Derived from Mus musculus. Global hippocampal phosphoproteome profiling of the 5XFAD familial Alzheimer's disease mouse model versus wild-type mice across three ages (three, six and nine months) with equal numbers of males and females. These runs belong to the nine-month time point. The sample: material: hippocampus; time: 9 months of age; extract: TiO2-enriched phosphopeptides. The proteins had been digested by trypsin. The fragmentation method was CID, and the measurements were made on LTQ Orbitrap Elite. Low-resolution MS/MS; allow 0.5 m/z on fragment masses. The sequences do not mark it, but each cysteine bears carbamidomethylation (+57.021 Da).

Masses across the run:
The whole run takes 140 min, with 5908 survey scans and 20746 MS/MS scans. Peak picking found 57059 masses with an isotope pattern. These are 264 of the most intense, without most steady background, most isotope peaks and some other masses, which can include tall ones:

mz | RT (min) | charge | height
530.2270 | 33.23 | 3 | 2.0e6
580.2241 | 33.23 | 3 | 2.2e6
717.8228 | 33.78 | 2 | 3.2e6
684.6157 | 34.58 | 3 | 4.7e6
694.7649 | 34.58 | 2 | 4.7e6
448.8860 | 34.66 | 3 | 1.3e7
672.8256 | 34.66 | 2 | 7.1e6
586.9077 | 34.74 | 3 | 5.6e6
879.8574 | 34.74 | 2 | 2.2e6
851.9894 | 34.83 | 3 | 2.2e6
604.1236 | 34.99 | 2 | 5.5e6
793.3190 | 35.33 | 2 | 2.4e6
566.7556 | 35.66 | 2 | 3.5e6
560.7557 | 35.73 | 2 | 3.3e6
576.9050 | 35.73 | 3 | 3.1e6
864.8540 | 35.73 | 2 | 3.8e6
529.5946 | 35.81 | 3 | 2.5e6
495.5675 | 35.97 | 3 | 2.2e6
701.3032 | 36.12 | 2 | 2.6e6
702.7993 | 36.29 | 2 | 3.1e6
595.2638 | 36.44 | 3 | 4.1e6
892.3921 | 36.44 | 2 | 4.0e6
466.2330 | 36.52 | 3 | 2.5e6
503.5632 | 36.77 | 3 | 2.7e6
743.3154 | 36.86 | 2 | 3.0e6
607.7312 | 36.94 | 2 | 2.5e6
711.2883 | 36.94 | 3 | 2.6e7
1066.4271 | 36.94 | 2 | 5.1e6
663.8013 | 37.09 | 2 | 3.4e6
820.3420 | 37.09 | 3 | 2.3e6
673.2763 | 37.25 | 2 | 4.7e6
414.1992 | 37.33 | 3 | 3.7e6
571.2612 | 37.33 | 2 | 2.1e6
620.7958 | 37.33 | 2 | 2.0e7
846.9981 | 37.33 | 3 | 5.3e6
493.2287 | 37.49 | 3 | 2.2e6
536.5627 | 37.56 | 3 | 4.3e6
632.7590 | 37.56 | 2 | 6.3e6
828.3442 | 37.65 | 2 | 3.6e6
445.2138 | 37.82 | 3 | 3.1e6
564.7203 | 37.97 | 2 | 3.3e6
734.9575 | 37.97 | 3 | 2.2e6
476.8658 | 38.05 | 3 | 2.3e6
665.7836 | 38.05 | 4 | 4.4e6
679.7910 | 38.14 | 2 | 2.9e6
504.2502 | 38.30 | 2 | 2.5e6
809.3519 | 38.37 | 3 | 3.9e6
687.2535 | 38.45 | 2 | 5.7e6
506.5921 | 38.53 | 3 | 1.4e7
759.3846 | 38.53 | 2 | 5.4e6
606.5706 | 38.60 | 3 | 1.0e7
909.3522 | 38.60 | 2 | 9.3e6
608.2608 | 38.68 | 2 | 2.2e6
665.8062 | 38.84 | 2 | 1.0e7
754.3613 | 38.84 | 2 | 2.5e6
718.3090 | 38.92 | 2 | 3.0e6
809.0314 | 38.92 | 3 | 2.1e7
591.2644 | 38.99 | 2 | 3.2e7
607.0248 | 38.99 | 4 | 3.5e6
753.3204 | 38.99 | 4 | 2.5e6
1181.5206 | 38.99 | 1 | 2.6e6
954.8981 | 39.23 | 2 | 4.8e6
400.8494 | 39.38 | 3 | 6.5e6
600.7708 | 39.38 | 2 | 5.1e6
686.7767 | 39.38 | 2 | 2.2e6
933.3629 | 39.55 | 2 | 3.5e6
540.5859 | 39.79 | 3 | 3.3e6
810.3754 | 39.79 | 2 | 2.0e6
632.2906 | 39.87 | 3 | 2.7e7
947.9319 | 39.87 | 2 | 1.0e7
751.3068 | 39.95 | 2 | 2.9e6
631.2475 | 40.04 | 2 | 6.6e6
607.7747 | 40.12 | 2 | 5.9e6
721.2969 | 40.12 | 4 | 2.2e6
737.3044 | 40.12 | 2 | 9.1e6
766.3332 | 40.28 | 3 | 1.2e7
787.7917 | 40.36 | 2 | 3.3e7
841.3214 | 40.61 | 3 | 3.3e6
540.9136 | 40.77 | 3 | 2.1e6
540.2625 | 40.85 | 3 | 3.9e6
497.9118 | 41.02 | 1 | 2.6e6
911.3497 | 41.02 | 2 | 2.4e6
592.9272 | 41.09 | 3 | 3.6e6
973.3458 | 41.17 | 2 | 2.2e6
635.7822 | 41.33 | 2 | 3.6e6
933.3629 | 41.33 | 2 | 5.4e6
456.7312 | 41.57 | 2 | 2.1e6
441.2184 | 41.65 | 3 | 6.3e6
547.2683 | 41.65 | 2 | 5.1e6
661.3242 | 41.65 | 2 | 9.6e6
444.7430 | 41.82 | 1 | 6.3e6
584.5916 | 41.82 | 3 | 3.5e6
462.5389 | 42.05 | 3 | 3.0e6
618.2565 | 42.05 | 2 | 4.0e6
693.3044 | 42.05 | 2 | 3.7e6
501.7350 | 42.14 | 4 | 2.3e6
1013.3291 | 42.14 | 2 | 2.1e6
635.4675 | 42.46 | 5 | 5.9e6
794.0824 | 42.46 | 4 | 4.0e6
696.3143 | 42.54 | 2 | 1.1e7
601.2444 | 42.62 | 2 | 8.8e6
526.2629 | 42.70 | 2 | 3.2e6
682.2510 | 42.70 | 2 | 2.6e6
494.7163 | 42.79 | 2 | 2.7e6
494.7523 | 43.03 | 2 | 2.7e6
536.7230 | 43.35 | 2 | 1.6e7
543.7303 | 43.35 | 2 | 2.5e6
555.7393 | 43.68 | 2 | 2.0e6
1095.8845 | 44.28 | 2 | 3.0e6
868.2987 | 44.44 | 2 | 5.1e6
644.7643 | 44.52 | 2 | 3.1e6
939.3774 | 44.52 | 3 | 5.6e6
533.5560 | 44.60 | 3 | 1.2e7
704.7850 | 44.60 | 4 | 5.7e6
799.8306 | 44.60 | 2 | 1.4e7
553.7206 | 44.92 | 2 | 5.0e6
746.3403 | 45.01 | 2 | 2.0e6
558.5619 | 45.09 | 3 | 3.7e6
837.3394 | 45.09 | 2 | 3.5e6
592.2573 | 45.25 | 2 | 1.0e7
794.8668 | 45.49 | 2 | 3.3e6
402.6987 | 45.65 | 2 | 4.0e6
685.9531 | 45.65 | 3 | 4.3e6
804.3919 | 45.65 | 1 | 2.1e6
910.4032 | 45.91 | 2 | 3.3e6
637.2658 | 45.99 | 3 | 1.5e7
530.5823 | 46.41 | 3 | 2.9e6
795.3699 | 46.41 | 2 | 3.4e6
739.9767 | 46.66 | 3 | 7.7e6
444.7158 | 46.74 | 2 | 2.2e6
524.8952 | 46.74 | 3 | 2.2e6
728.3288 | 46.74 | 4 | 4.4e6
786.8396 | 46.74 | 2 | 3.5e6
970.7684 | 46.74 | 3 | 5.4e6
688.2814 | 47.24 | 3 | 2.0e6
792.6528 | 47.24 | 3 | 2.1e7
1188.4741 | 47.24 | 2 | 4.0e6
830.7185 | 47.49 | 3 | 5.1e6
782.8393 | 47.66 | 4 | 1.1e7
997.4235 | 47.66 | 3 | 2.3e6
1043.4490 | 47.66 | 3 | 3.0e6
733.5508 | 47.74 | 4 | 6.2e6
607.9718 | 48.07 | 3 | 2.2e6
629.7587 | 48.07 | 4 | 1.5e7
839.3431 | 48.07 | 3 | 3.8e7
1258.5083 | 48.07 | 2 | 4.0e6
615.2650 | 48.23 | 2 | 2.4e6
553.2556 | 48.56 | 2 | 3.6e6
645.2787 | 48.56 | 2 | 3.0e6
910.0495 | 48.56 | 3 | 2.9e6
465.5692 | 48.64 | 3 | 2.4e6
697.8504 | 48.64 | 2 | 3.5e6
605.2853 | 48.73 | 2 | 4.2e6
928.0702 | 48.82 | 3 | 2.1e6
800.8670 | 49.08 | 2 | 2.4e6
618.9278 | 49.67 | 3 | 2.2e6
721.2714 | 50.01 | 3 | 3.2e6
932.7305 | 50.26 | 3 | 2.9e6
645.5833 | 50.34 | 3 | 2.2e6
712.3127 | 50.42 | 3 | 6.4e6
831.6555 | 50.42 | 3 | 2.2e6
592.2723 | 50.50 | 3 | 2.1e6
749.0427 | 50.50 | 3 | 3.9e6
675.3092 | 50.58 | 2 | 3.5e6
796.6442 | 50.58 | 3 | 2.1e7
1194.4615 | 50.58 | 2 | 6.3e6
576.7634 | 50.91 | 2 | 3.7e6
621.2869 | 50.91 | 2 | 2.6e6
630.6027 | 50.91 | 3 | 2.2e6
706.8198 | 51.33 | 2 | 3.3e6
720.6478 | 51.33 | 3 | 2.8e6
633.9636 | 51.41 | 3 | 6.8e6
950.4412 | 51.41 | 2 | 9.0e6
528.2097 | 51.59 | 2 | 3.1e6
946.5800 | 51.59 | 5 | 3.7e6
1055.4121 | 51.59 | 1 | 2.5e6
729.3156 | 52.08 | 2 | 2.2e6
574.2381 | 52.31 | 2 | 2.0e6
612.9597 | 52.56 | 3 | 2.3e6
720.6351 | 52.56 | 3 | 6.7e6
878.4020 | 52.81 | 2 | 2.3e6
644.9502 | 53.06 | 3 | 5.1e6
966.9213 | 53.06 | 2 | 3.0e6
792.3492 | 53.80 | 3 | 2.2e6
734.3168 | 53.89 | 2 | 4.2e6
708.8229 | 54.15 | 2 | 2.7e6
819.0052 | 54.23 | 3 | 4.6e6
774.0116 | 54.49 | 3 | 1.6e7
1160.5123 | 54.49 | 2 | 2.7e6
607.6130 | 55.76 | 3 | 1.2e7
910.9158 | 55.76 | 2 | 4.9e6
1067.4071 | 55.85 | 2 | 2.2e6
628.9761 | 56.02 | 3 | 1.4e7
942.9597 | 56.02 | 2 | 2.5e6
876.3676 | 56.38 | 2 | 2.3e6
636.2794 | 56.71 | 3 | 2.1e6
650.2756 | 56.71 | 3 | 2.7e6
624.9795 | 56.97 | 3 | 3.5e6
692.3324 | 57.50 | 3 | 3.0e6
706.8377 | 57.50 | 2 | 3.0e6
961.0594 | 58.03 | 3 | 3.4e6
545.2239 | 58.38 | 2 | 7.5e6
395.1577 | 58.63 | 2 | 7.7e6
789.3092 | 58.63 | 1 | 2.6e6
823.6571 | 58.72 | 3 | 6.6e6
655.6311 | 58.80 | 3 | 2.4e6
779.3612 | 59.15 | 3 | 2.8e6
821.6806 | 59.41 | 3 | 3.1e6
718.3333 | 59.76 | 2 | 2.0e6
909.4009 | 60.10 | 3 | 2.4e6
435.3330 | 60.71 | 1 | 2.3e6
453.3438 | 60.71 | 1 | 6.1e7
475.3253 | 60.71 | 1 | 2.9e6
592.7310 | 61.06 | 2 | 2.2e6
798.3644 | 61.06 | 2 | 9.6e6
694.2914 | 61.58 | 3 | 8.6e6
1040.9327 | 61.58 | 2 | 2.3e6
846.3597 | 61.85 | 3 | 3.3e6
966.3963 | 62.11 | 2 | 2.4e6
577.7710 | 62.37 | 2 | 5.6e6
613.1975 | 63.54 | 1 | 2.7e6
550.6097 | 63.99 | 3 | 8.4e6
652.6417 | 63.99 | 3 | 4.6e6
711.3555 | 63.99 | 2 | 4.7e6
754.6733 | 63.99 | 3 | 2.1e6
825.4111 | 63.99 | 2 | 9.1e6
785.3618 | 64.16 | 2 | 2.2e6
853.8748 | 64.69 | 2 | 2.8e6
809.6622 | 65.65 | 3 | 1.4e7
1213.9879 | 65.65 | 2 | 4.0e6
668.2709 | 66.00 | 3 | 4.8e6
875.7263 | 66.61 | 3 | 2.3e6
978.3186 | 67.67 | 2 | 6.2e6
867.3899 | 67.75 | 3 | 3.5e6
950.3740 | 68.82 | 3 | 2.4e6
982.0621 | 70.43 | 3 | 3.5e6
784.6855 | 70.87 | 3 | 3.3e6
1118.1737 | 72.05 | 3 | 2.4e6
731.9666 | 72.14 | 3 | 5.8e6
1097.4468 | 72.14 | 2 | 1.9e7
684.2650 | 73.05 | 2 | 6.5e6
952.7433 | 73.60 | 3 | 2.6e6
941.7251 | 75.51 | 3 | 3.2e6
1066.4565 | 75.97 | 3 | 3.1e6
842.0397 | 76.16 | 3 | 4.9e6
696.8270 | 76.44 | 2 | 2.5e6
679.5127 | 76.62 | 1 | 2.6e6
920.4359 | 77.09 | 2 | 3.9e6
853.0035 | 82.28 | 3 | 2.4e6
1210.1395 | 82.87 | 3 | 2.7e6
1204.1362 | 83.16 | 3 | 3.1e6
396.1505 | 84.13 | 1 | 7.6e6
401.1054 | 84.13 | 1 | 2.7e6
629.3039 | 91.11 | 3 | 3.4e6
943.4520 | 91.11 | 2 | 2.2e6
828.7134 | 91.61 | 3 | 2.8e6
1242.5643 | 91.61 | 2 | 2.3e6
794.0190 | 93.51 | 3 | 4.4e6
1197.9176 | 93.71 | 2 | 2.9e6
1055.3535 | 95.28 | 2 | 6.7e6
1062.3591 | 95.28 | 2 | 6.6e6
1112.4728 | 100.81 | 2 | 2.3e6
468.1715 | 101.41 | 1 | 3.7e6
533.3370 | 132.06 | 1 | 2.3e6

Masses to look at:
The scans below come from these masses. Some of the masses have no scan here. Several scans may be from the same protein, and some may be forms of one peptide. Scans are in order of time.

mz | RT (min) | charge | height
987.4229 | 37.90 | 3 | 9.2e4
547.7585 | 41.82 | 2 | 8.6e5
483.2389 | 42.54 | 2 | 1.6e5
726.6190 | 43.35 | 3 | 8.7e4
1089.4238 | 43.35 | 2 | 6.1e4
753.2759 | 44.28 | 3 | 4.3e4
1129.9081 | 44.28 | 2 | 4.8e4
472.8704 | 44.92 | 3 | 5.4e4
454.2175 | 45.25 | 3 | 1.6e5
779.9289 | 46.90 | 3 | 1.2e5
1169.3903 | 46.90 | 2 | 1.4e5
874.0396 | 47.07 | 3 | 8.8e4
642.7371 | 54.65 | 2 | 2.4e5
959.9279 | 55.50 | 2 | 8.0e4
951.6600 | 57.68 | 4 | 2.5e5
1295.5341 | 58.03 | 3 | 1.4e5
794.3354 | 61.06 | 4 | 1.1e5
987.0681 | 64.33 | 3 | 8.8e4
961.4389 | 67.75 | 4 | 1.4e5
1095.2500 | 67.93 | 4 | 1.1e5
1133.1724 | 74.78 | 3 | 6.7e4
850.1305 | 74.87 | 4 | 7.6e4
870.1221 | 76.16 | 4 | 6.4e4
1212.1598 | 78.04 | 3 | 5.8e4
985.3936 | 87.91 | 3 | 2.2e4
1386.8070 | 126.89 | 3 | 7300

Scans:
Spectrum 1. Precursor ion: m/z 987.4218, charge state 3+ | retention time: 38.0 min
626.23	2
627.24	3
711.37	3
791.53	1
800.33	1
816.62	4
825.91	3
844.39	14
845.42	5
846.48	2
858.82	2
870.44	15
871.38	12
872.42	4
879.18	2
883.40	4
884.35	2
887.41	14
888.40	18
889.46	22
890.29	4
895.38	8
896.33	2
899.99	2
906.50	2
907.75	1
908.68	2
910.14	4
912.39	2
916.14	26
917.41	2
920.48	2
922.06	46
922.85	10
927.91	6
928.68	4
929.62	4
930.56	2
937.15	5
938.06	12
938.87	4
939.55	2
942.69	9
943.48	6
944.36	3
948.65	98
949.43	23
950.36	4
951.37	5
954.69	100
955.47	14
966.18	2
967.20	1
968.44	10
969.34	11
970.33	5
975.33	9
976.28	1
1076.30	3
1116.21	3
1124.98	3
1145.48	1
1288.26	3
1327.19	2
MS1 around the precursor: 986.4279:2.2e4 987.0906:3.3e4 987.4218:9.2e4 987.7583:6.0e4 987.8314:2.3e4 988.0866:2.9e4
Interpretation: no confident match

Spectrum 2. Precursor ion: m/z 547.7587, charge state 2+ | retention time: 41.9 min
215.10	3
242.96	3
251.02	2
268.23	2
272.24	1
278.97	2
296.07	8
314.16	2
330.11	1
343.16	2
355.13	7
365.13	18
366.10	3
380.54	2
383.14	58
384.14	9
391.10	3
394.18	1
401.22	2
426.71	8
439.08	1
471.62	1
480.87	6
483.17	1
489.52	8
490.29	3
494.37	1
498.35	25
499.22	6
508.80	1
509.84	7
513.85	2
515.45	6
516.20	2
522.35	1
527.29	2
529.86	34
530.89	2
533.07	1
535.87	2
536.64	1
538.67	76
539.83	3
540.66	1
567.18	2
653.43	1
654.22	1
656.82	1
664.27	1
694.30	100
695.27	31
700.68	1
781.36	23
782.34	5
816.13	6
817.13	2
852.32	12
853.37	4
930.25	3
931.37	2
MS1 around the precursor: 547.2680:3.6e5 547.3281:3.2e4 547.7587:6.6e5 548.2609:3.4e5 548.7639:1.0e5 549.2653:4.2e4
Interpretation: EIASPSS(+79.97)PVK, probability 95% or EIASPS(+79.97)SPVK, probability 5%
Protein: Ankyrin-2 (Ank2, Q8C8R3)
Annotated peaks for the first candidate:
ion	m/z
a2	215.10
b2	242.96
b3-H2O	296.07
b4-H2O	383.14
b4-H2O iso1	384.14
y7²⁺	391.10
y8²⁺	426.71
b5	498.35
p-H2O²⁺	538.67
y6	694.30
y6 iso1	695.27
y7	781.36
y7 iso1	782.34
y8	852.32
y8 iso1	853.37
b9-H2O	930.25
b9-H2O iso1	931.37

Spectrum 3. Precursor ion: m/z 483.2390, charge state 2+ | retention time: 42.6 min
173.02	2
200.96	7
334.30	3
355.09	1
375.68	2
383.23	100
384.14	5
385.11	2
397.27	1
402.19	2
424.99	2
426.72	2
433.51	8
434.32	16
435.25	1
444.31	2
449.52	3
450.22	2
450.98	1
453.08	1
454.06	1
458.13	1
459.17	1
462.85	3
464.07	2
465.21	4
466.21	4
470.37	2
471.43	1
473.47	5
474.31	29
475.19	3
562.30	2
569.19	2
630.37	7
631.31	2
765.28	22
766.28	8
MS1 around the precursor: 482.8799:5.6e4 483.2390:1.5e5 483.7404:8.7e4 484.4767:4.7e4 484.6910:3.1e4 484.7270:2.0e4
Interpretation: LSPVS(+79.97)PSAK, probability 65% or LSPVSPS(+79.97)AK, probability 30%
Protein: Ankyrin-2 (Ank2, Q8C8R3)
Annotated peaks for the first candidate:
ion	m/z
y7-H3PO4²⁺	334.30
y7²⁺	383.23
p-H3PO4²⁺	434.32
p-H2O²⁺	474.31
y7	765.28
y7 iso1	766.28

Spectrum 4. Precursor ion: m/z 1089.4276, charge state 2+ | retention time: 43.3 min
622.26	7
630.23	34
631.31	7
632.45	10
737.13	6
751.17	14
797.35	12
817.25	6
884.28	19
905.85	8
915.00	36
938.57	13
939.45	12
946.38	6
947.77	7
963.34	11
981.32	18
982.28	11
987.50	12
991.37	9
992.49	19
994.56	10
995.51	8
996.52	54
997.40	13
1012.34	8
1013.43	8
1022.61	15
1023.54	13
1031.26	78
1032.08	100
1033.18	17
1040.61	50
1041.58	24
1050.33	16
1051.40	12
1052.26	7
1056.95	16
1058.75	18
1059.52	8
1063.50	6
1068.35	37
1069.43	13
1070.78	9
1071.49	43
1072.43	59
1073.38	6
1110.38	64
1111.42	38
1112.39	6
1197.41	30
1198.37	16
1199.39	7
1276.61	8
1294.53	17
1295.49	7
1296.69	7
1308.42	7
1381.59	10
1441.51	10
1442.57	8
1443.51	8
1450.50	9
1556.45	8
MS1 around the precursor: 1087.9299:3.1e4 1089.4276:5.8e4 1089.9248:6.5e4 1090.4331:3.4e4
Interpretation: SVYSGQDDESPESS(+79.97)PEEQK, probability 98%
Protein: Ankyrin-2 (Ank2, Q8C8R3)
Annotated peaks:
ion	m/z
b6	622.26
y5	630.23
y5 iso1	631.31
b7	737.13
y6	797.35
y7	884.28
y16-H2O²⁺	905.85
y16²⁺	915.00
b9-H2O	963.34
b9	981.32
b9 iso1	982.28
y17-H2O²⁺	987.50
y17²⁺	996.52
y9-H3PO4	1012.34
y8	1013.43
p-H3PO4²⁺	1040.61
b10-H2O	1050.33
b10-H2O iso1	1051.40
b10	1068.35
b10 iso1	1069.43
y9	1110.38
y9 iso1	1111.42
y10	1197.41
y10 iso1	1198.37
b12	1294.53
b12 iso1	1295.49
y11-H2O	1308.42
b13	1381.59
y12	1441.51
y12 iso1	1442.57
b14-H3PO4	1450.50
y13	1556.45

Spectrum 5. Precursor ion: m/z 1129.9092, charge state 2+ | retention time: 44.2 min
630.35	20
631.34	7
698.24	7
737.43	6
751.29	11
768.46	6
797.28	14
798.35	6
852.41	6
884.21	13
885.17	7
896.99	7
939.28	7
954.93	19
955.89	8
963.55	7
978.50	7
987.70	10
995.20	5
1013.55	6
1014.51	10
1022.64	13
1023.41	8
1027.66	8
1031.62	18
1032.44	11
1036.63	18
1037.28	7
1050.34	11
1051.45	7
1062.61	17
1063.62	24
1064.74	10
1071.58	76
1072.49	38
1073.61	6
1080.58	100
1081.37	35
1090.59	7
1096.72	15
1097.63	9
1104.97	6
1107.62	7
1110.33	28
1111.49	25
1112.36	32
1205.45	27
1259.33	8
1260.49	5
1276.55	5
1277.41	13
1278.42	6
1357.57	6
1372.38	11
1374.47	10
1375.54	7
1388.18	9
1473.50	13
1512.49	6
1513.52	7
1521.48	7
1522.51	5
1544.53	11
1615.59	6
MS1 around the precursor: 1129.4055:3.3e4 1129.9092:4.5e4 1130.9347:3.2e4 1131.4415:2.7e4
Interpretation: SVYSGQDDES(+79.97)PESS(+79.97)PEEQK as its M+1 isotope, probability 95%
Protein: Ankyrin-2 (Ank2, Q8C8R3)
Annotated peaks:
ion	m/z
y5	630.35
y5 iso1	631.34
b7	737.43
y6	797.28
y6 iso1	798.35
b8	852.41
y7	884.21
y7 iso1	885.17
y16²⁺	954.93
y8-H2O	995.20
y8	1013.55
y17²⁺	1036.63
b10-H3PO4	1050.34
b10-H3PO4 iso1	1051.45
p-H3PO4²⁺	1080.58
y9	1110.33
y9 iso1	1111.49
y10-H2O	1259.33
b12-H3PO4	1276.55
y10	1277.41
y10 iso1	1278.42
b12-NH3	1357.57
b12	1374.47
b12 iso1	1375.54
y12	1521.48
y12 iso1	1522.51

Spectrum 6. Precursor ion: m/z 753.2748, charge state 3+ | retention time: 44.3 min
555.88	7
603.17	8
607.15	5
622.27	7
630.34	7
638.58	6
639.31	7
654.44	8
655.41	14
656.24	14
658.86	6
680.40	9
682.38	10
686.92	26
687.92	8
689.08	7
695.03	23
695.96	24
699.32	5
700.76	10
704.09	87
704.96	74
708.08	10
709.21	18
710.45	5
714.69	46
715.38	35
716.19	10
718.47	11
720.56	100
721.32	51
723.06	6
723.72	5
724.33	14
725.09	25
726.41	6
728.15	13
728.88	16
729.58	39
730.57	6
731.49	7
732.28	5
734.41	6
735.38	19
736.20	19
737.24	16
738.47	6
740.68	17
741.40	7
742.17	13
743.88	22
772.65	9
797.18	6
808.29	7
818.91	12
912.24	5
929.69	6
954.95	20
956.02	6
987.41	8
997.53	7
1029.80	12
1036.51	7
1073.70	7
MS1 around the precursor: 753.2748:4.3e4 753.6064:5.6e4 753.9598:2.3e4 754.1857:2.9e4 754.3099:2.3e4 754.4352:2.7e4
Compared with scan 4, this peptide measures about 79.96 Da heavier. Shared peaks include scan 4's b6, y5 and y6. Shifted by that mass, divided by the ion's charge: scan 4's y16²⁺ to 954.95, y17²⁺ to 1036.51.
Interpretation: SVYSGQDDES(+79.97)PESS(+79.97)PEEQK, probability 95%
Protein: Ankyrin-2 (Ank2, Q8C8R3)
Annotated peaks:
ion	m/z
y9²⁺	555.88
b6	622.27
y5	630.34
b13-H3PO4²⁺	682.38
y6-H3PO4	699.32
y11²⁺	704.09
p-H3PO4³⁺	720.56
y6	797.18
y13²⁺	818.91
y16²⁺	954.95
y17-H3PO4²⁺	987.41
y17²⁺	1036.51

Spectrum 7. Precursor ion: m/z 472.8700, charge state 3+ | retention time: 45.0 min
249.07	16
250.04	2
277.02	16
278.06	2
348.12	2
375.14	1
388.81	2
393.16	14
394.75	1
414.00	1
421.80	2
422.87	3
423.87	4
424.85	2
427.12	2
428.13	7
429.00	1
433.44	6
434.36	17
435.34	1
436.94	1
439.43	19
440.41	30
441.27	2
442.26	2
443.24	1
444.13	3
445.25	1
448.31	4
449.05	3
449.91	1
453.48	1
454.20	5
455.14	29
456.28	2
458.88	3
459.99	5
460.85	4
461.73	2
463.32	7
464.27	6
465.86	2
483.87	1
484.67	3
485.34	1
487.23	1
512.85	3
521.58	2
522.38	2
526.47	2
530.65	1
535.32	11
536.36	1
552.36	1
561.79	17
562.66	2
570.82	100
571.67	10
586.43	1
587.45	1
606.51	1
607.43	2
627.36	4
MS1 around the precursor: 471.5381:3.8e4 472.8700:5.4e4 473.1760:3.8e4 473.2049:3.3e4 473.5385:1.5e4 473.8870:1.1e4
Interpretation: YLATAS(+79.97)TMDHAR, probability 40% or YLATAST(+79.97)MDHAR, probability 40%
Protein: Myelin basic protein (Mbp, P04370)
Annotated peaks for the first candidate:
ion	m/z
a2	249.07
b2	277.02
b3	348.12
y8²⁺	484.67
y9²⁺	535.32
y10-H2O²⁺	561.79
y10²⁺	570.82
y11²⁺	627.36

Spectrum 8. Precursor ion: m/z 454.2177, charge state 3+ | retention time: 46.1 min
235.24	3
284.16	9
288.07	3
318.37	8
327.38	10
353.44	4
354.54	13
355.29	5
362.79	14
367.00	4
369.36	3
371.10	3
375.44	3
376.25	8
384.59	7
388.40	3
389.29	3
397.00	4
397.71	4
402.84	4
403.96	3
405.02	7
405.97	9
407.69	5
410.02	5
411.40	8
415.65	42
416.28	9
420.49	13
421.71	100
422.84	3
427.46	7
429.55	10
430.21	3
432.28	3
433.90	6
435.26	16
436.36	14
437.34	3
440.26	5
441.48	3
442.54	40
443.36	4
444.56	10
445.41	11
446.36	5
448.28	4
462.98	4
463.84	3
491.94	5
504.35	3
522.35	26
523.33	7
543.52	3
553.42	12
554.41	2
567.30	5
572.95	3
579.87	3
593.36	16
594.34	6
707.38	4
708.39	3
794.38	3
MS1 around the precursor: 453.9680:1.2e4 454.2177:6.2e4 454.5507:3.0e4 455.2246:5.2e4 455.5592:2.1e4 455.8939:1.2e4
Interpretation: RKS(+79.97)DSNASFLR, probability 98%
Protein: a variant or close relative of Ankyrin-2 (Ank2, Q8C8R3)
Annotated peaks:
ion	m/z
b4-H3PO4²⁺	235.24
b4²⁺	284.16
y6²⁺	354.54
b7²⁺	420.49
p-H3PO4³⁺	421.71
y3	435.26
y4	522.35
y4 iso1	523.33
b4	567.30
y5	593.36
y5 iso1	594.34
y6	707.38
y7	794.38

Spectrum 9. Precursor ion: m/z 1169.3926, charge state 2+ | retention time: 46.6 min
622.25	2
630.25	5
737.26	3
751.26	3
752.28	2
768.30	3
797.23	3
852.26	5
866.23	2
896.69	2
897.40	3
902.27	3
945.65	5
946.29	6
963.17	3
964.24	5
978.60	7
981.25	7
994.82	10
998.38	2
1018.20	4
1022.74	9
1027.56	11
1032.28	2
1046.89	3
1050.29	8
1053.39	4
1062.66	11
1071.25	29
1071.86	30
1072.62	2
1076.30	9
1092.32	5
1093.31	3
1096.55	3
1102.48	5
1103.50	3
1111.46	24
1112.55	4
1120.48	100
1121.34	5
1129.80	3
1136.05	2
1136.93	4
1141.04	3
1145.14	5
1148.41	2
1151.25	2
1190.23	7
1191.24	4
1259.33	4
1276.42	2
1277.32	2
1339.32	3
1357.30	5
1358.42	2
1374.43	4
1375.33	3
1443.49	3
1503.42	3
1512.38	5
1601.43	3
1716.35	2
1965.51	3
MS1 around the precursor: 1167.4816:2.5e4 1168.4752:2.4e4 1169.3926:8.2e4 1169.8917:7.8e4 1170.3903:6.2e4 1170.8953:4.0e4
Relative to scan 6, the neutral mass is about 79.97 Da heavier. The peaks in common include scan 6's b6, y5 and y6. Moved by the same mass, divided by the ion's charge: scan 6's y16²⁺ to 994.82.
Interpretation: SVYSGQDDES(+79.97)PES(+79.97)S(+79.97)PEEQK, probability 99%
Protein: Ankyrin-2 (Ank2, Q8C8R3)
Annotated peaks:
ion	m/z
b6	622.25
y5	630.25
b7	737.26
y6	797.23
b8	852.26
y7-H3PO4	866.23
y15-H3PO4²⁺	902.27
b9	981.25
y16²⁺	994.82
y17-H3PO4²⁺	1027.56
b10-H3PO4	1050.29
y8-NH3 or y17²⁺	1076.30
y9-H3PO4	1092.32
y8	1093.31
p-H3PO4²⁺	1120.48
b10	1148.41
y10-H3PO4	1259.33
b12-H3PO4	1276.42
b12-H3PO4 iso1	1277.32
y10-H2O	1339.32
b12	1374.43
b12 iso1	1375.33
b13-H3PO4	1443.49
y12-H3PO4	1503.42
y12	1601.43
y13	1716.35
b17-H3PO4	1965.51

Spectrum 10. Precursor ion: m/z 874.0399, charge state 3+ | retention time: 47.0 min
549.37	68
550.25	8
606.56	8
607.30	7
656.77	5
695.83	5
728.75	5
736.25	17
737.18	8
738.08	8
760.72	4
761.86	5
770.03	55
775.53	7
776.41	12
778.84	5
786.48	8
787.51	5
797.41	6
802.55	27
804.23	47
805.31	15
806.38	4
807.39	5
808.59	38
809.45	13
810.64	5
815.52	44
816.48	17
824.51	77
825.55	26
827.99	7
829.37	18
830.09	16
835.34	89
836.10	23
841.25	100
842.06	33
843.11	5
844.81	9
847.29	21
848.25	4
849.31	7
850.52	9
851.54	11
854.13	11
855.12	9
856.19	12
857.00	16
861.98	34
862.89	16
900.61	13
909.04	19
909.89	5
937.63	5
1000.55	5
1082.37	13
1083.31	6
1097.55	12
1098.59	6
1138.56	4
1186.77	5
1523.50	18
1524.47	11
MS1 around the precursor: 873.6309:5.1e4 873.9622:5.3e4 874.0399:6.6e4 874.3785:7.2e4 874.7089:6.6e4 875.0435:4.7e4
Interpretation: QENSSNSS(+79.97)PAPETNPPVPSDGTEAK, probability 25% or QENS(+79.97)SNSSPAPETNPPVPSDGTEAK, probability 25% or QENSS(+79.97)NSSPAPETNPPVPSDGTEAK, probability 25% or QENSSNS(+79.97)SPAPETNPPVPSDGTEAK, probability 15%
Protein: B-cell CLL/lymphoma 7 protein family member A (Bcl7a, Q9CXE2)
Annotated peaks for the first candidate:
ion	m/z
y11²⁺	549.37
y12²⁺	606.56
b15-H3PO4²⁺	761.86
y15²⁺	770.03
y8-H2O	786.48
y8-H2O iso1	787.51
y8	804.23
p-H3PO4³⁺	841.25
b16-H2O²⁺	850.52
y17²⁺	854.13
b17²⁺	909.04
y18²⁺	937.63
y10	1000.55
b10	1082.37
b10 iso1	1083.31
y11	1097.55
y11 iso1	1098.59
b14	1523.50
b14 iso1	1524.47

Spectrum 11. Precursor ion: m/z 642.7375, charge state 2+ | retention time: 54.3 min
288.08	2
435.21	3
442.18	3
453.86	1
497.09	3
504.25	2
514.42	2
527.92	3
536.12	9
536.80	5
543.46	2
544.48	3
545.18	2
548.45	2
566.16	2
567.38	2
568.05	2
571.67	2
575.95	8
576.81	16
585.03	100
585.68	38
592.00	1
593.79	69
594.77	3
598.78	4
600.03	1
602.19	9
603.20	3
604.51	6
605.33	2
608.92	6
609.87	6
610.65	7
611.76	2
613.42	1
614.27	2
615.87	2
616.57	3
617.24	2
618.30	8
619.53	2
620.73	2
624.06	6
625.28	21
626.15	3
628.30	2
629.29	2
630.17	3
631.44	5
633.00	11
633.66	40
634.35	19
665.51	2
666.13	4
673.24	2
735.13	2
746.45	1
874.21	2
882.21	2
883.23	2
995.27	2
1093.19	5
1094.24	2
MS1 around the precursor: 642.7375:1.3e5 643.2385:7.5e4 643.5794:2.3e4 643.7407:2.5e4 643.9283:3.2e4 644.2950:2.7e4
Interpretation: QS(+79.97)DSNAS(+79.97)FLR, probability 85% or QSDS(+79.97)NAS(+79.97)FLR, probability 10%
Protein: a variant or close relative of Ankyrin-2 (Ank2, Q8C8R3)
Annotated peaks for the first candidate:
ion	m/z
y3	435.21
y4-H3PO4	504.25
b6-H3PO4	585.03
p-H3PO4²⁺	593.79
y4	602.19
y4 iso1	603.20
p-H2O²⁺	633.66
b6-NH3	666.13
y5	673.24
b9-NH3	1093.19
b9-NH3 iso1	1094.24

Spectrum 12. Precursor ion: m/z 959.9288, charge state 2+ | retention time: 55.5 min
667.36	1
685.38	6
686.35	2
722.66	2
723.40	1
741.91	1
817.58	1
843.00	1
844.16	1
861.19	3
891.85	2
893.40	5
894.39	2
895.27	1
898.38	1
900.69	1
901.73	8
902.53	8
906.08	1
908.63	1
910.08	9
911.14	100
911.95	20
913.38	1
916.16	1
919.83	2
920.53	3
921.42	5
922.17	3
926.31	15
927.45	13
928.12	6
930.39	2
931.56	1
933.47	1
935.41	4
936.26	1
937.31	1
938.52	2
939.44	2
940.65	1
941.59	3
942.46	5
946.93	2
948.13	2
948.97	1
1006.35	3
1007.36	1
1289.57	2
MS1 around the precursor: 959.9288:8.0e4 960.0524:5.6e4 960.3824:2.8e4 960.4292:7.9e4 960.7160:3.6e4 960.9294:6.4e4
Interpretation: (+42.01)-MEIQSGPQPGS(+79.97)PGRAER, probability 60%
Protein: Tubulin--tyrosine ligase-like protein 12 (Ttll12, Q3UDE2), if the peptide is right
Annotated peaks:
ion	m/z
y6	685.38
y6 iso1	686.35
p-H3PO4²⁺	911.14
y9	1006.35
y9 iso1	1007.36

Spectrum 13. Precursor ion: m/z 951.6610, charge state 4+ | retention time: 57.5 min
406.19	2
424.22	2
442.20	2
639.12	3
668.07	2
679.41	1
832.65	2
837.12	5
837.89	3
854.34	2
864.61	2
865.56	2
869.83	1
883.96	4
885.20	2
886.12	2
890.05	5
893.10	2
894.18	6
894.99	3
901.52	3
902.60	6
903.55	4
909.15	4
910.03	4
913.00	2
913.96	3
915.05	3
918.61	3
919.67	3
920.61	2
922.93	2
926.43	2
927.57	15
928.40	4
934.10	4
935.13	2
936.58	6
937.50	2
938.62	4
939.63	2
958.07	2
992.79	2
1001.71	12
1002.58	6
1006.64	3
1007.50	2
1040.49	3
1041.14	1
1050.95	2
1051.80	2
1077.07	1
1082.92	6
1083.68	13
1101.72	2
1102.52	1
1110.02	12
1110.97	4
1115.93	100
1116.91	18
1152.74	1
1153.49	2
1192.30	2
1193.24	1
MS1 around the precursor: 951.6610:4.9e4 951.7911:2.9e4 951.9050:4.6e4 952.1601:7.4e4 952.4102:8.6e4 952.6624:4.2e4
Interpretation: ETTQPETCDGHGCETVSPSNSATPVSLGVQS(+79.97)PEHK, probability 55% or ETTQPETCDGHGCETVSPSNSATPVS(+79.97)LGVQSPEHK, probability 10% or ETTQPETCDGHGCETVSPSNSAT(+79.97)PVSLGVQSPEHK, probability 10% or ETTQPETCDGHGCETVS(+79.97)PSNSATPVSLGVQSPEHK, probability 5%
Protein: Ankyrin-2 (Ank2, Q8C8R3), if the peptide is right
Annotated peaks for the first candidate:
ion	m/z
b4-H2O	442.20
p-H3PO4⁴⁺	927.57
y19²⁺	1001.71
y21²⁺	1101.72
y31³⁺	1115.93

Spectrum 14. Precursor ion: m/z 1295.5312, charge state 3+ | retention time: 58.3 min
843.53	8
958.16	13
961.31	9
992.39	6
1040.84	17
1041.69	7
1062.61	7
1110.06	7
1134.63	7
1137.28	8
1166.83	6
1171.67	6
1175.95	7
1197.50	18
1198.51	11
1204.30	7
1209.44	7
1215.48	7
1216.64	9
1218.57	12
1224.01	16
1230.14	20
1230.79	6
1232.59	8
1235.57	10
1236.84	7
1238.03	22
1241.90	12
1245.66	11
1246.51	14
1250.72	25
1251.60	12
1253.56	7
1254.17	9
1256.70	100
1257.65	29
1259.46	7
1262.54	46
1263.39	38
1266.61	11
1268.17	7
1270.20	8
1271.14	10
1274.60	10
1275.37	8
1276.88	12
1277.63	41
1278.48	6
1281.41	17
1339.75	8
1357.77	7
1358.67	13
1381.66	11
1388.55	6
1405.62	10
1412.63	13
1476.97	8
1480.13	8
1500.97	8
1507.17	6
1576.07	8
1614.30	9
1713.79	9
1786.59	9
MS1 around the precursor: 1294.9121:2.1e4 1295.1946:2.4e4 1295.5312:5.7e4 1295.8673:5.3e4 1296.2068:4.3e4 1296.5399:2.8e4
Interpretation: ETTQPETCDGHGCETVS(+79.97)PSNSATPVSLGVQS(+79.97)PEHK as its M+1 isotope, probability 20% or ETT(+79.97)QPETCDGHGCETVSPSNSATPVSLGVQS(+79.97)PEHK as its M+1 isotope, probability 5%
Protein: Ankyrin-2 (Ank2, Q8C8R3), if the peptide is right
Annotated peaks for the first candidate:
ion	m/z
y18²⁺	958.16
y8	961.31
y19-H3PO4²⁺	992.39
b20²⁺	1134.63
b23-H3PO4²⁺	1215.48
y33³⁺	1218.57
b11	1256.70
b11 iso1	1257.65
p-H3PO4³⁺	1262.54
y12-H2O	1339.75
y12	1357.77
b26²⁺	1405.62
y16-NH3	1713.79

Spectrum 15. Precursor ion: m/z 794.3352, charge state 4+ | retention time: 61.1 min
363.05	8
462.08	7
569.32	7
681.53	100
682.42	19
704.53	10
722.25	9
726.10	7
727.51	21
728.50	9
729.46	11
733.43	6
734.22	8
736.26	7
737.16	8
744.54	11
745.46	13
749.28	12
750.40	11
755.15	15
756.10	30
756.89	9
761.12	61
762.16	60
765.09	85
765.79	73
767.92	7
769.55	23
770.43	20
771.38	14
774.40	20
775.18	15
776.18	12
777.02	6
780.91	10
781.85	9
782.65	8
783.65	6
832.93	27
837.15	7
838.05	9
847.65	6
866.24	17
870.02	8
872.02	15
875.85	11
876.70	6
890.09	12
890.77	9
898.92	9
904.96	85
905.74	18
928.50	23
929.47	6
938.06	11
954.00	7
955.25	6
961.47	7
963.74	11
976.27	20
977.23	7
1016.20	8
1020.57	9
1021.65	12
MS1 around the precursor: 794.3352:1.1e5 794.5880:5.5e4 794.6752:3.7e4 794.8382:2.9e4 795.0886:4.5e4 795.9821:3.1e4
Interpretation: CSDVSELSSS(+79.97)PPGPYHQEPYMSKPEER as its M+1 isotope, probability 25% or CSDVS(+79.97)ELSSSPPGPYHQEPYMSKPEER as its M+1 isotope, probability 15% or CSDVSELS(+79.97)SSPPGPYHQEPYMSKPEER as its M+1 isotope, probability 10% or CSDVSELSS(+79.97)SPPGPYHQEPYMSKPEER as its M+1 isotope, probability 5%
Protein: 5'-AMP-activated protein kinase subunit beta-1 (Prkab1, Q9R078), if the peptide is right
Annotated peaks for the first candidate:
ion	m/z
b3	363.05
b4	462.08
y17³⁺	681.53
y18³⁺	737.16
y6	745.46
y12²⁺	765.79
y21³⁺	832.93
y13²⁺	847.65
b16²⁺	890.77
y23³⁺	904.96
y25³⁺	976.27
y17²⁺	1021.65

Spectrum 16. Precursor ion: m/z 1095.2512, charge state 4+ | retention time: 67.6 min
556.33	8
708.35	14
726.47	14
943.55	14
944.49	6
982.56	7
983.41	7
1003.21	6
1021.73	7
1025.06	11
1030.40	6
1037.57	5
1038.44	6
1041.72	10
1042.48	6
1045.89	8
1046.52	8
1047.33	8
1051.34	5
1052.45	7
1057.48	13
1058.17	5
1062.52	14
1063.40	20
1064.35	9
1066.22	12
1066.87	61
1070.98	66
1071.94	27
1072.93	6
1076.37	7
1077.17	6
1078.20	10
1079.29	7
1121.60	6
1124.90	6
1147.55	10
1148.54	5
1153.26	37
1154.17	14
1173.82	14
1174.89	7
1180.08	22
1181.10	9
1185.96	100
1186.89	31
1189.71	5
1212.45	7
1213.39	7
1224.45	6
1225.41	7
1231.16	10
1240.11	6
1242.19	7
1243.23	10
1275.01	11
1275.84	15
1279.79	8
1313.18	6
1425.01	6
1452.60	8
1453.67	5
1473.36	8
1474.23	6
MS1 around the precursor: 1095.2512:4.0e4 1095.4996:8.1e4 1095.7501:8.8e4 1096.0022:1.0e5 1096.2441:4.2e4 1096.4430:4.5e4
Interpretation: T(+79.97)PEDISTPPEGTKPCLQTPVTSERGSPIVQEPEEAS(+79.97)EPK, probability 25% or TPEDIS(+79.97)TPPEGTKPCLQTPVTSERGSPIVQEPEEAS(+79.97)EPK, probability 20% or TPEDIST(+79.97)PPEGTKPCLQTPVTSERGSPIVQEPEEAS(+79.97)EPK, probability 20%
Protein: Ankyrin-2 (Ank2, Q8C8R3), if the peptide is right
Annotated peaks for the first candidate:
ion	m/z
b7-H3PO4	726.47
p-H3PO4⁴⁺	1070.98
y29³⁺ or y9-NH3	1078.20
b10	1147.55
b10 iso1	1148.54
y31³⁺ or y32-H3PO4³⁺	1153.26
y21²⁺	1173.82
y32³⁺	1185.96
y26²⁺	1473.36

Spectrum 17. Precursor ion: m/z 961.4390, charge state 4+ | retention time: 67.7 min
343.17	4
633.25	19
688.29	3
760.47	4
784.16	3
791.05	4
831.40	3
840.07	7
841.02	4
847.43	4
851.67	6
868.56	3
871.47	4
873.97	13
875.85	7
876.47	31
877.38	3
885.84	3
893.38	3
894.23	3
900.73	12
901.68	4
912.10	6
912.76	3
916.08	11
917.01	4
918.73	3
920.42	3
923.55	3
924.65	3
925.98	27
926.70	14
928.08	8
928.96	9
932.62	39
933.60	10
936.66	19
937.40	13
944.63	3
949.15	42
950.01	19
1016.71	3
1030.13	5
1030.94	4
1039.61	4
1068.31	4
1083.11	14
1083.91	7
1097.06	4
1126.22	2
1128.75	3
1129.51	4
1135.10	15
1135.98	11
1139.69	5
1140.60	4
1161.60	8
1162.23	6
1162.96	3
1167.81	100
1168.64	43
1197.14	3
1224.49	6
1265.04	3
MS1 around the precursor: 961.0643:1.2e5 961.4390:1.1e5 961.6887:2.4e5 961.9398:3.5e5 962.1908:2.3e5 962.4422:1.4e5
Interpretation: ATAVPDS(+79.97)LCKTPEDIST(+79.97)PPEGTKPCLQTPVTSER, probability 35% or ATAVPDSLCKT(+79.97)PEDIST(+79.97)PPEGTKPCLQTPVTSER, probability 25% or ATAVPDS(+79.97)LCKTPEDIS(+79.97)TPPEGTKPCLQTPVTSER, probability 10% or ATAVPDSLCKT(+79.97)PEDIS(+79.97)TPPEGTKPCLQTPVTSER, probability 5%
Protein: Ankyrin-2 (Ank2, Q8C8R3), if the peptide is right
Annotated peaks for the first candidate:
ion	m/z
b4	343.17
y17³⁺	633.25
y6	688.29
b15-H3PO4²⁺	791.05
y23³⁺	873.97
y16²⁺	900.73
b25-H2O³⁺	932.62
p-H3PO4⁴⁺	937.40
y17²⁺	949.15
y18²⁺	1039.61
y19²⁺	1083.11
y20²⁺	1139.69
y30³⁺	1167.81
y21²⁺	1197.14
b11	1224.49

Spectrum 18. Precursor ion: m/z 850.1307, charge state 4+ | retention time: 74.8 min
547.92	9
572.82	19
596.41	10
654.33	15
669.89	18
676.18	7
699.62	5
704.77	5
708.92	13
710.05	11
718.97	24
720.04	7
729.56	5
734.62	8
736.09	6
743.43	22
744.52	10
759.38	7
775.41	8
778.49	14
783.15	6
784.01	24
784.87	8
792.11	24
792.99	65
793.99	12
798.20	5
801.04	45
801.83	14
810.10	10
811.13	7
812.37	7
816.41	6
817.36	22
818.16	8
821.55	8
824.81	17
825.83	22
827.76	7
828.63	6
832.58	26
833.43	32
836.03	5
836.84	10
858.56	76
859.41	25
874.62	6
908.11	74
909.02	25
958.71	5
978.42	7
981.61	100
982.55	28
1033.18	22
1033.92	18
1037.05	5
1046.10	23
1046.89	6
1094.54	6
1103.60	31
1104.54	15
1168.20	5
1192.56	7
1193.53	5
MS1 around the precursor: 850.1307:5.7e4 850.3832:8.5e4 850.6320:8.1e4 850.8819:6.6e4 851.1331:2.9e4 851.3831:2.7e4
Interpretation: VKAS(+79.97)PITNDGEDEFVPSDGLDKDEYAFSSGK, probability 90% or VKASPIT(+79.97)NDGEDEFVPSDGLDKDEYAFSSGK, probability 5%
Protein: DNA topoisomerase 2-beta (Top2b, Q64511)
Annotated peaks for the first candidate:
ion	m/z
b11-H3PO4²⁺	547.92
y16³⁺	572.82
y6	596.41
b12²⁺	654.33
b13-H3PO4²⁺	669.89
y13²⁺	708.92
b13²⁺	718.97
b14-H3PO4²⁺	743.43
b15-H3PO4²⁺	792.99
y15-H2O²⁺	801.04
y15²⁺	810.10
p-H3PO4⁴⁺	825.83
y16²⁺	858.56
y17²⁺	908.11
y18²⁺	981.61
y28³⁺	1033.92
y19²⁺	1046.10
y20²⁺	1103.60
y21²⁺	1168.20
b11	1192.56
b11 iso1	1193.53

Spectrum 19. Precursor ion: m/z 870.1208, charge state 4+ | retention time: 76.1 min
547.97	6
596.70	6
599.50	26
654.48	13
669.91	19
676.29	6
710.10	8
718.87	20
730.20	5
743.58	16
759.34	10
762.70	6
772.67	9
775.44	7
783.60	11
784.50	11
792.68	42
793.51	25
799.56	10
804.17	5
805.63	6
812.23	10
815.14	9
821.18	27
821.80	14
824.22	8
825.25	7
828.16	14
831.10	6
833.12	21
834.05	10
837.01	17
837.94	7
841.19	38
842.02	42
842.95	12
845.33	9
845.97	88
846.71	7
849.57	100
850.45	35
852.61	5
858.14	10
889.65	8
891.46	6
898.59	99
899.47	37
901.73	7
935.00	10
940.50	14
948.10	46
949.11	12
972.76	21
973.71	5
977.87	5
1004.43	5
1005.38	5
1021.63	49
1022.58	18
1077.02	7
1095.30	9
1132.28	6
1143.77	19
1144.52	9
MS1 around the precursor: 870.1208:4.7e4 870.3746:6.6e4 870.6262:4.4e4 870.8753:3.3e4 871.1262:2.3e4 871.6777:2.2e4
Interpretation: VKAS(+79.97)PITNDGEDEFVPSDGLDKDEYAFS(+79.97)SGK, probability 35% or VKAS(+79.97)PITNDGEDEFVPSDGLDKDEYAFSS(+79.97)GK, probability 35% or VKAS(+79.97)PITNDGEDEFVPSDGLDKDEY(+79.97)AFSSGK, probability 10% or VKAS(+79.97)PITNDGEDEFVPS(+79.97)DGLDKDEYAFSSGK, probability 5%
Protein: DNA topoisomerase 2-beta (Top2b, Q64511)
Annotated peaks for the first candidate:
ion	m/z
b11-H3PO4²⁺	547.97
y16³⁺	599.50
b12²⁺	654.48
b13-H3PO4²⁺	669.91
b14-H3PO4²⁺	743.58
b7-H2O	759.34
b14²⁺ or b15-H3PO4²⁺	792.68
b15²⁺	842.02
p-H3PO4⁴⁺	845.97
y16-H3PO4²⁺ or y15²⁺	849.57
b8	891.46
y16²⁺	898.59
y25³⁺ or b25³⁺	935.00
y17²⁺	948.10
y18²⁺	1021.63
y20²⁺	1143.77

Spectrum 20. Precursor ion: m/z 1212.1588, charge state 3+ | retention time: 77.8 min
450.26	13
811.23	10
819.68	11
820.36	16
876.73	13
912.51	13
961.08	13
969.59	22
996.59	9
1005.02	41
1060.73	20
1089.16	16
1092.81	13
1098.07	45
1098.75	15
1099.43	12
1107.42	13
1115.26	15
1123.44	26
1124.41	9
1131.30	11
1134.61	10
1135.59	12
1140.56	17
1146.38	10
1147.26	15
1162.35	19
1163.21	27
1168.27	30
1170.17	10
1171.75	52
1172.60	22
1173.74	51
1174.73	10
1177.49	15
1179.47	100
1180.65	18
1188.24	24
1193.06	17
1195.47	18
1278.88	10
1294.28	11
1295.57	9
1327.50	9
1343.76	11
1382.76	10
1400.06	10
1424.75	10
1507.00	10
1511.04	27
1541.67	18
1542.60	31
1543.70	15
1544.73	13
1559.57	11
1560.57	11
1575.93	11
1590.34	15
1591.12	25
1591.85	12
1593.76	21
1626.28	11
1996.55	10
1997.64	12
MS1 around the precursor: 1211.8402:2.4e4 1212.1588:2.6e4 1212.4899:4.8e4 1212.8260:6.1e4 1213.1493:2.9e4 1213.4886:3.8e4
Interpretation: LSQTAS(+79.97)EDS(+79.97)DVFGEADAIQNN(+0.98)GTSAEDTAVTDSK, probability 40% or LSQTAS(+79.97)EDS(+79.97)DVFGEADAIQN(+0.98)NGTSAEDTAVTDSK, probability 10%
Protein: Myelin basic protein (Mbp, P04370), if the peptide is right
Annotated peaks for the first candidate:
ion	m/z
y4	450.26
y17²⁺	876.73
y19²⁺	969.59
y20²⁺	1005.02
y22-H2O²⁺	1089.16
y22²⁺	1098.07
y11	1123.44
y11 iso1	1124.41
y23²⁺	1171.75
b21²⁺	1177.49
p-H3PO4³⁺	1179.47
b11-H3PO4	1195.47
y25²⁺	1278.88
b26²⁺	1400.06
b18	1996.55
b18 iso1	1997.64

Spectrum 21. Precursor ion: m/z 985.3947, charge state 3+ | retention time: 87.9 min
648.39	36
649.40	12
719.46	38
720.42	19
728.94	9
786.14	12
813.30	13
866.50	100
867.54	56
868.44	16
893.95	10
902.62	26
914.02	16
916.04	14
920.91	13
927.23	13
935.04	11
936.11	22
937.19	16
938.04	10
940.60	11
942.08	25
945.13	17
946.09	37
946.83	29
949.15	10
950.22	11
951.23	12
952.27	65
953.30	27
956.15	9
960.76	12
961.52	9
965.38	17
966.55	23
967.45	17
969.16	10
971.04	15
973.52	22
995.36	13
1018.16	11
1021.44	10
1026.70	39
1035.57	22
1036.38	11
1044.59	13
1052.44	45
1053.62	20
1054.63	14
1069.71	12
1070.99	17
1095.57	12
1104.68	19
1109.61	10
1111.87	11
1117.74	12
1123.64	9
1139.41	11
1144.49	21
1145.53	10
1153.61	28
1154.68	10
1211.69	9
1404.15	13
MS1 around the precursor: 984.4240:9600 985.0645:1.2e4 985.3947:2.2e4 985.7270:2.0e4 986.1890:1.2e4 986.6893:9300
Interpretation: SEDDS(+79.97)AKFDS(+79.97)NEEDTASVFAPSFGLK as its M+1 isotope, probability 55% or S(+79.97)EDDSAKFDS(+79.97)NEEDTASVFAPSFGLK as its M+1 isotope, probability 25% or S(+79.97)EDDS(+79.97)AKFDSNEEDTASVFAPSFGLK as its M+1 isotope, probability 5%
Protein: DNA topoisomerase 2-beta (Top2b, Q64511)
Annotated peaks for the first candidate:
ion	m/z
y6	648.39
y6 iso1	649.40
y7	719.46
y7 iso1	720.42
b7	813.30
y8	866.50
y8 iso1	867.54
b15²⁺	916.04
b17-H3PO4²⁺	946.09
b16²⁺	951.23
p-H3PO4³⁺	952.27
y10-NH3 or b18-H2O²⁺	1035.57
b18²⁺	1044.59
y10	1052.44
y10 iso1	1053.62
y19²⁺	1070.99
y11	1123.64
b10-H3PO4 or b20-H2O²⁺	1144.49
b20²⁺	1153.61
b25²⁺	1404.15

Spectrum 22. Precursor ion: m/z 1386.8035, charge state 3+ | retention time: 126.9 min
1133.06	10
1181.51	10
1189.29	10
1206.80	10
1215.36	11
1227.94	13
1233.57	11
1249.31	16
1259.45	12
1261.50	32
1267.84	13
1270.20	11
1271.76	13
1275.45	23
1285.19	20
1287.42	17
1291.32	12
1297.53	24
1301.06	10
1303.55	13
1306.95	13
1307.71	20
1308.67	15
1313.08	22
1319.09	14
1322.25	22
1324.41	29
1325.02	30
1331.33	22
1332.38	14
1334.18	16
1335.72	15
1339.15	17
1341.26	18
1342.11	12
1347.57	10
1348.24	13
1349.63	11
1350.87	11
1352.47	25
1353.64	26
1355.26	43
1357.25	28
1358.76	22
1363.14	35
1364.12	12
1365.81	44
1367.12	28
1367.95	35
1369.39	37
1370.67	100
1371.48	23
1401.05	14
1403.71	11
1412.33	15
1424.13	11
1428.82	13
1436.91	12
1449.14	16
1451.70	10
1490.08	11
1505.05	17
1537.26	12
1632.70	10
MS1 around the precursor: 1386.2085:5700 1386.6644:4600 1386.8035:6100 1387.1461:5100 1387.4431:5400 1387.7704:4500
Interpretation: unidentified

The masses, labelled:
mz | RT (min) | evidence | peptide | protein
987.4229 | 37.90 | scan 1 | unknown | -
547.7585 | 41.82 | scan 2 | EIASPSS(+79.97)PVK (site uncertain) | Ank2
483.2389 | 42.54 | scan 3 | LSPVS(+79.97)PSAK (site uncertain) | Ank2
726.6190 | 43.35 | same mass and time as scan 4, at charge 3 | SVYSGQDDESPESS(+79.97)PEEQK | Ank2
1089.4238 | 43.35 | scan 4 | SVYSGQDDESPESS(+79.97)PEEQK | Ank2
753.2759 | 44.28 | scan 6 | SVYSGQDDES(+79.97)PESS(+79.97)PEEQK | Ank2
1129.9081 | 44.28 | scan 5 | SVYSGQDDES(+79.97)PESS(+79.97)PEEQK as its M+1 isotope | Ank2
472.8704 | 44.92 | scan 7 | YLATAS(+79.97)TMDHAR (site uncertain) | Mbp
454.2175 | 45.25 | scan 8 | RKS(+79.97)DSNASFLR | a variant or close relative of Ank2
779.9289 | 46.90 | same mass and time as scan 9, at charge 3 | SVYSGQDDES(+79.97)PES(+79.97)S(+79.97)PEEQK | Ank2
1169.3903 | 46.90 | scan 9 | SVYSGQDDES(+79.97)PES(+79.97)S(+79.97)PEEQK | Ank2
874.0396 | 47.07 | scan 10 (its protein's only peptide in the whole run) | QENSSNSS(+79.97)PAPETNPPVPSDGTEAK (site uncertain) | Bcl7a (rests on one peptide)
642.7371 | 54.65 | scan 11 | QS(+79.97)DSNAS(+79.97)FLR (site uncertain) | a variant or close relative of Ank2
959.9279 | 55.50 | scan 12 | (+42.01)-MEIQSGPQPGS(+79.97)PGRAER (uncertain) | Ttll12, if the peptide is right
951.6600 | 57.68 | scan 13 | ETTQPETCDGHGCETVSPSNSATPVSLGVQS(+79.97)PEHK (uncertain) | Ank2, if the peptide is right
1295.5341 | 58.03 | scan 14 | ETTQPETCDGHGCETVS(+79.97)PSNSATPVSLGVQS(+79.97)PEHK as its M+1 isotope (only a guess) | Ank2, if the peptide is right
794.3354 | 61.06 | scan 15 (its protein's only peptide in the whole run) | CSDVSELSSS(+79.97)PPGPYHQEPYMSKPEER as its M+1 isotope (only a guess) | Prkab1, if the peptide is right (rests on one peptide)
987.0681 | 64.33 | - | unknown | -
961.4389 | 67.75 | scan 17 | ATAVPDS(+79.97)LCKTPEDIST(+79.97)PPEGTKPCLQTPVTSER (only a guess) | Ank2, if the peptide is right
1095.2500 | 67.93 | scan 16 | T(+79.97)PEDISTPPEGTKPCLQTPVTSERGSPIVQEPEEAS(+79.97)EPK (only a guess) | Ank2, if the peptide is right
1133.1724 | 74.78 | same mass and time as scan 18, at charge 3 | VKAS(+79.97)PITNDGEDEFVPSDGLDKDEYAFSSGK (site uncertain) | Top2b
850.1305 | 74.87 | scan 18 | VKAS(+79.97)PITNDGEDEFVPSDGLDKDEYAFSSGK (site uncertain) | Top2b
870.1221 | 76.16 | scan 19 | VKAS(+79.97)PITNDGEDEFVPSDGLDKDEYAFS(+79.97)SGK (site uncertain) | Top2b
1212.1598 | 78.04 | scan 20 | LSQTAS(+79.97)EDS(+79.97)DVFGEADAIQNN(+0.98)GTSAEDTAVTDSK (only a guess) | Mbp, if the peptide is right
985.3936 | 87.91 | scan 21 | SEDDS(+79.97)AKFDS(+79.97)NEEDTASVFAPSFGLK as its M+1 isotope (site uncertain) | Top2b
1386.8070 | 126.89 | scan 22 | unknown | -

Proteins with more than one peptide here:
- Scans 2, 3, 4, 5, 6, 8, 9 and 11: 5 peptides of Ankyrin-2 (Ank2, Q8C8R3) or of its close relatives. Scans 13, 14, 16 and 17 may belong here too.
- Scans 18, 19 and 21: 2 peptides of DNA topoisomerase 2-beta (Top2b, Q64511). These scans cover residues 1384-1414 and 1444-1469 of its 1612 residues.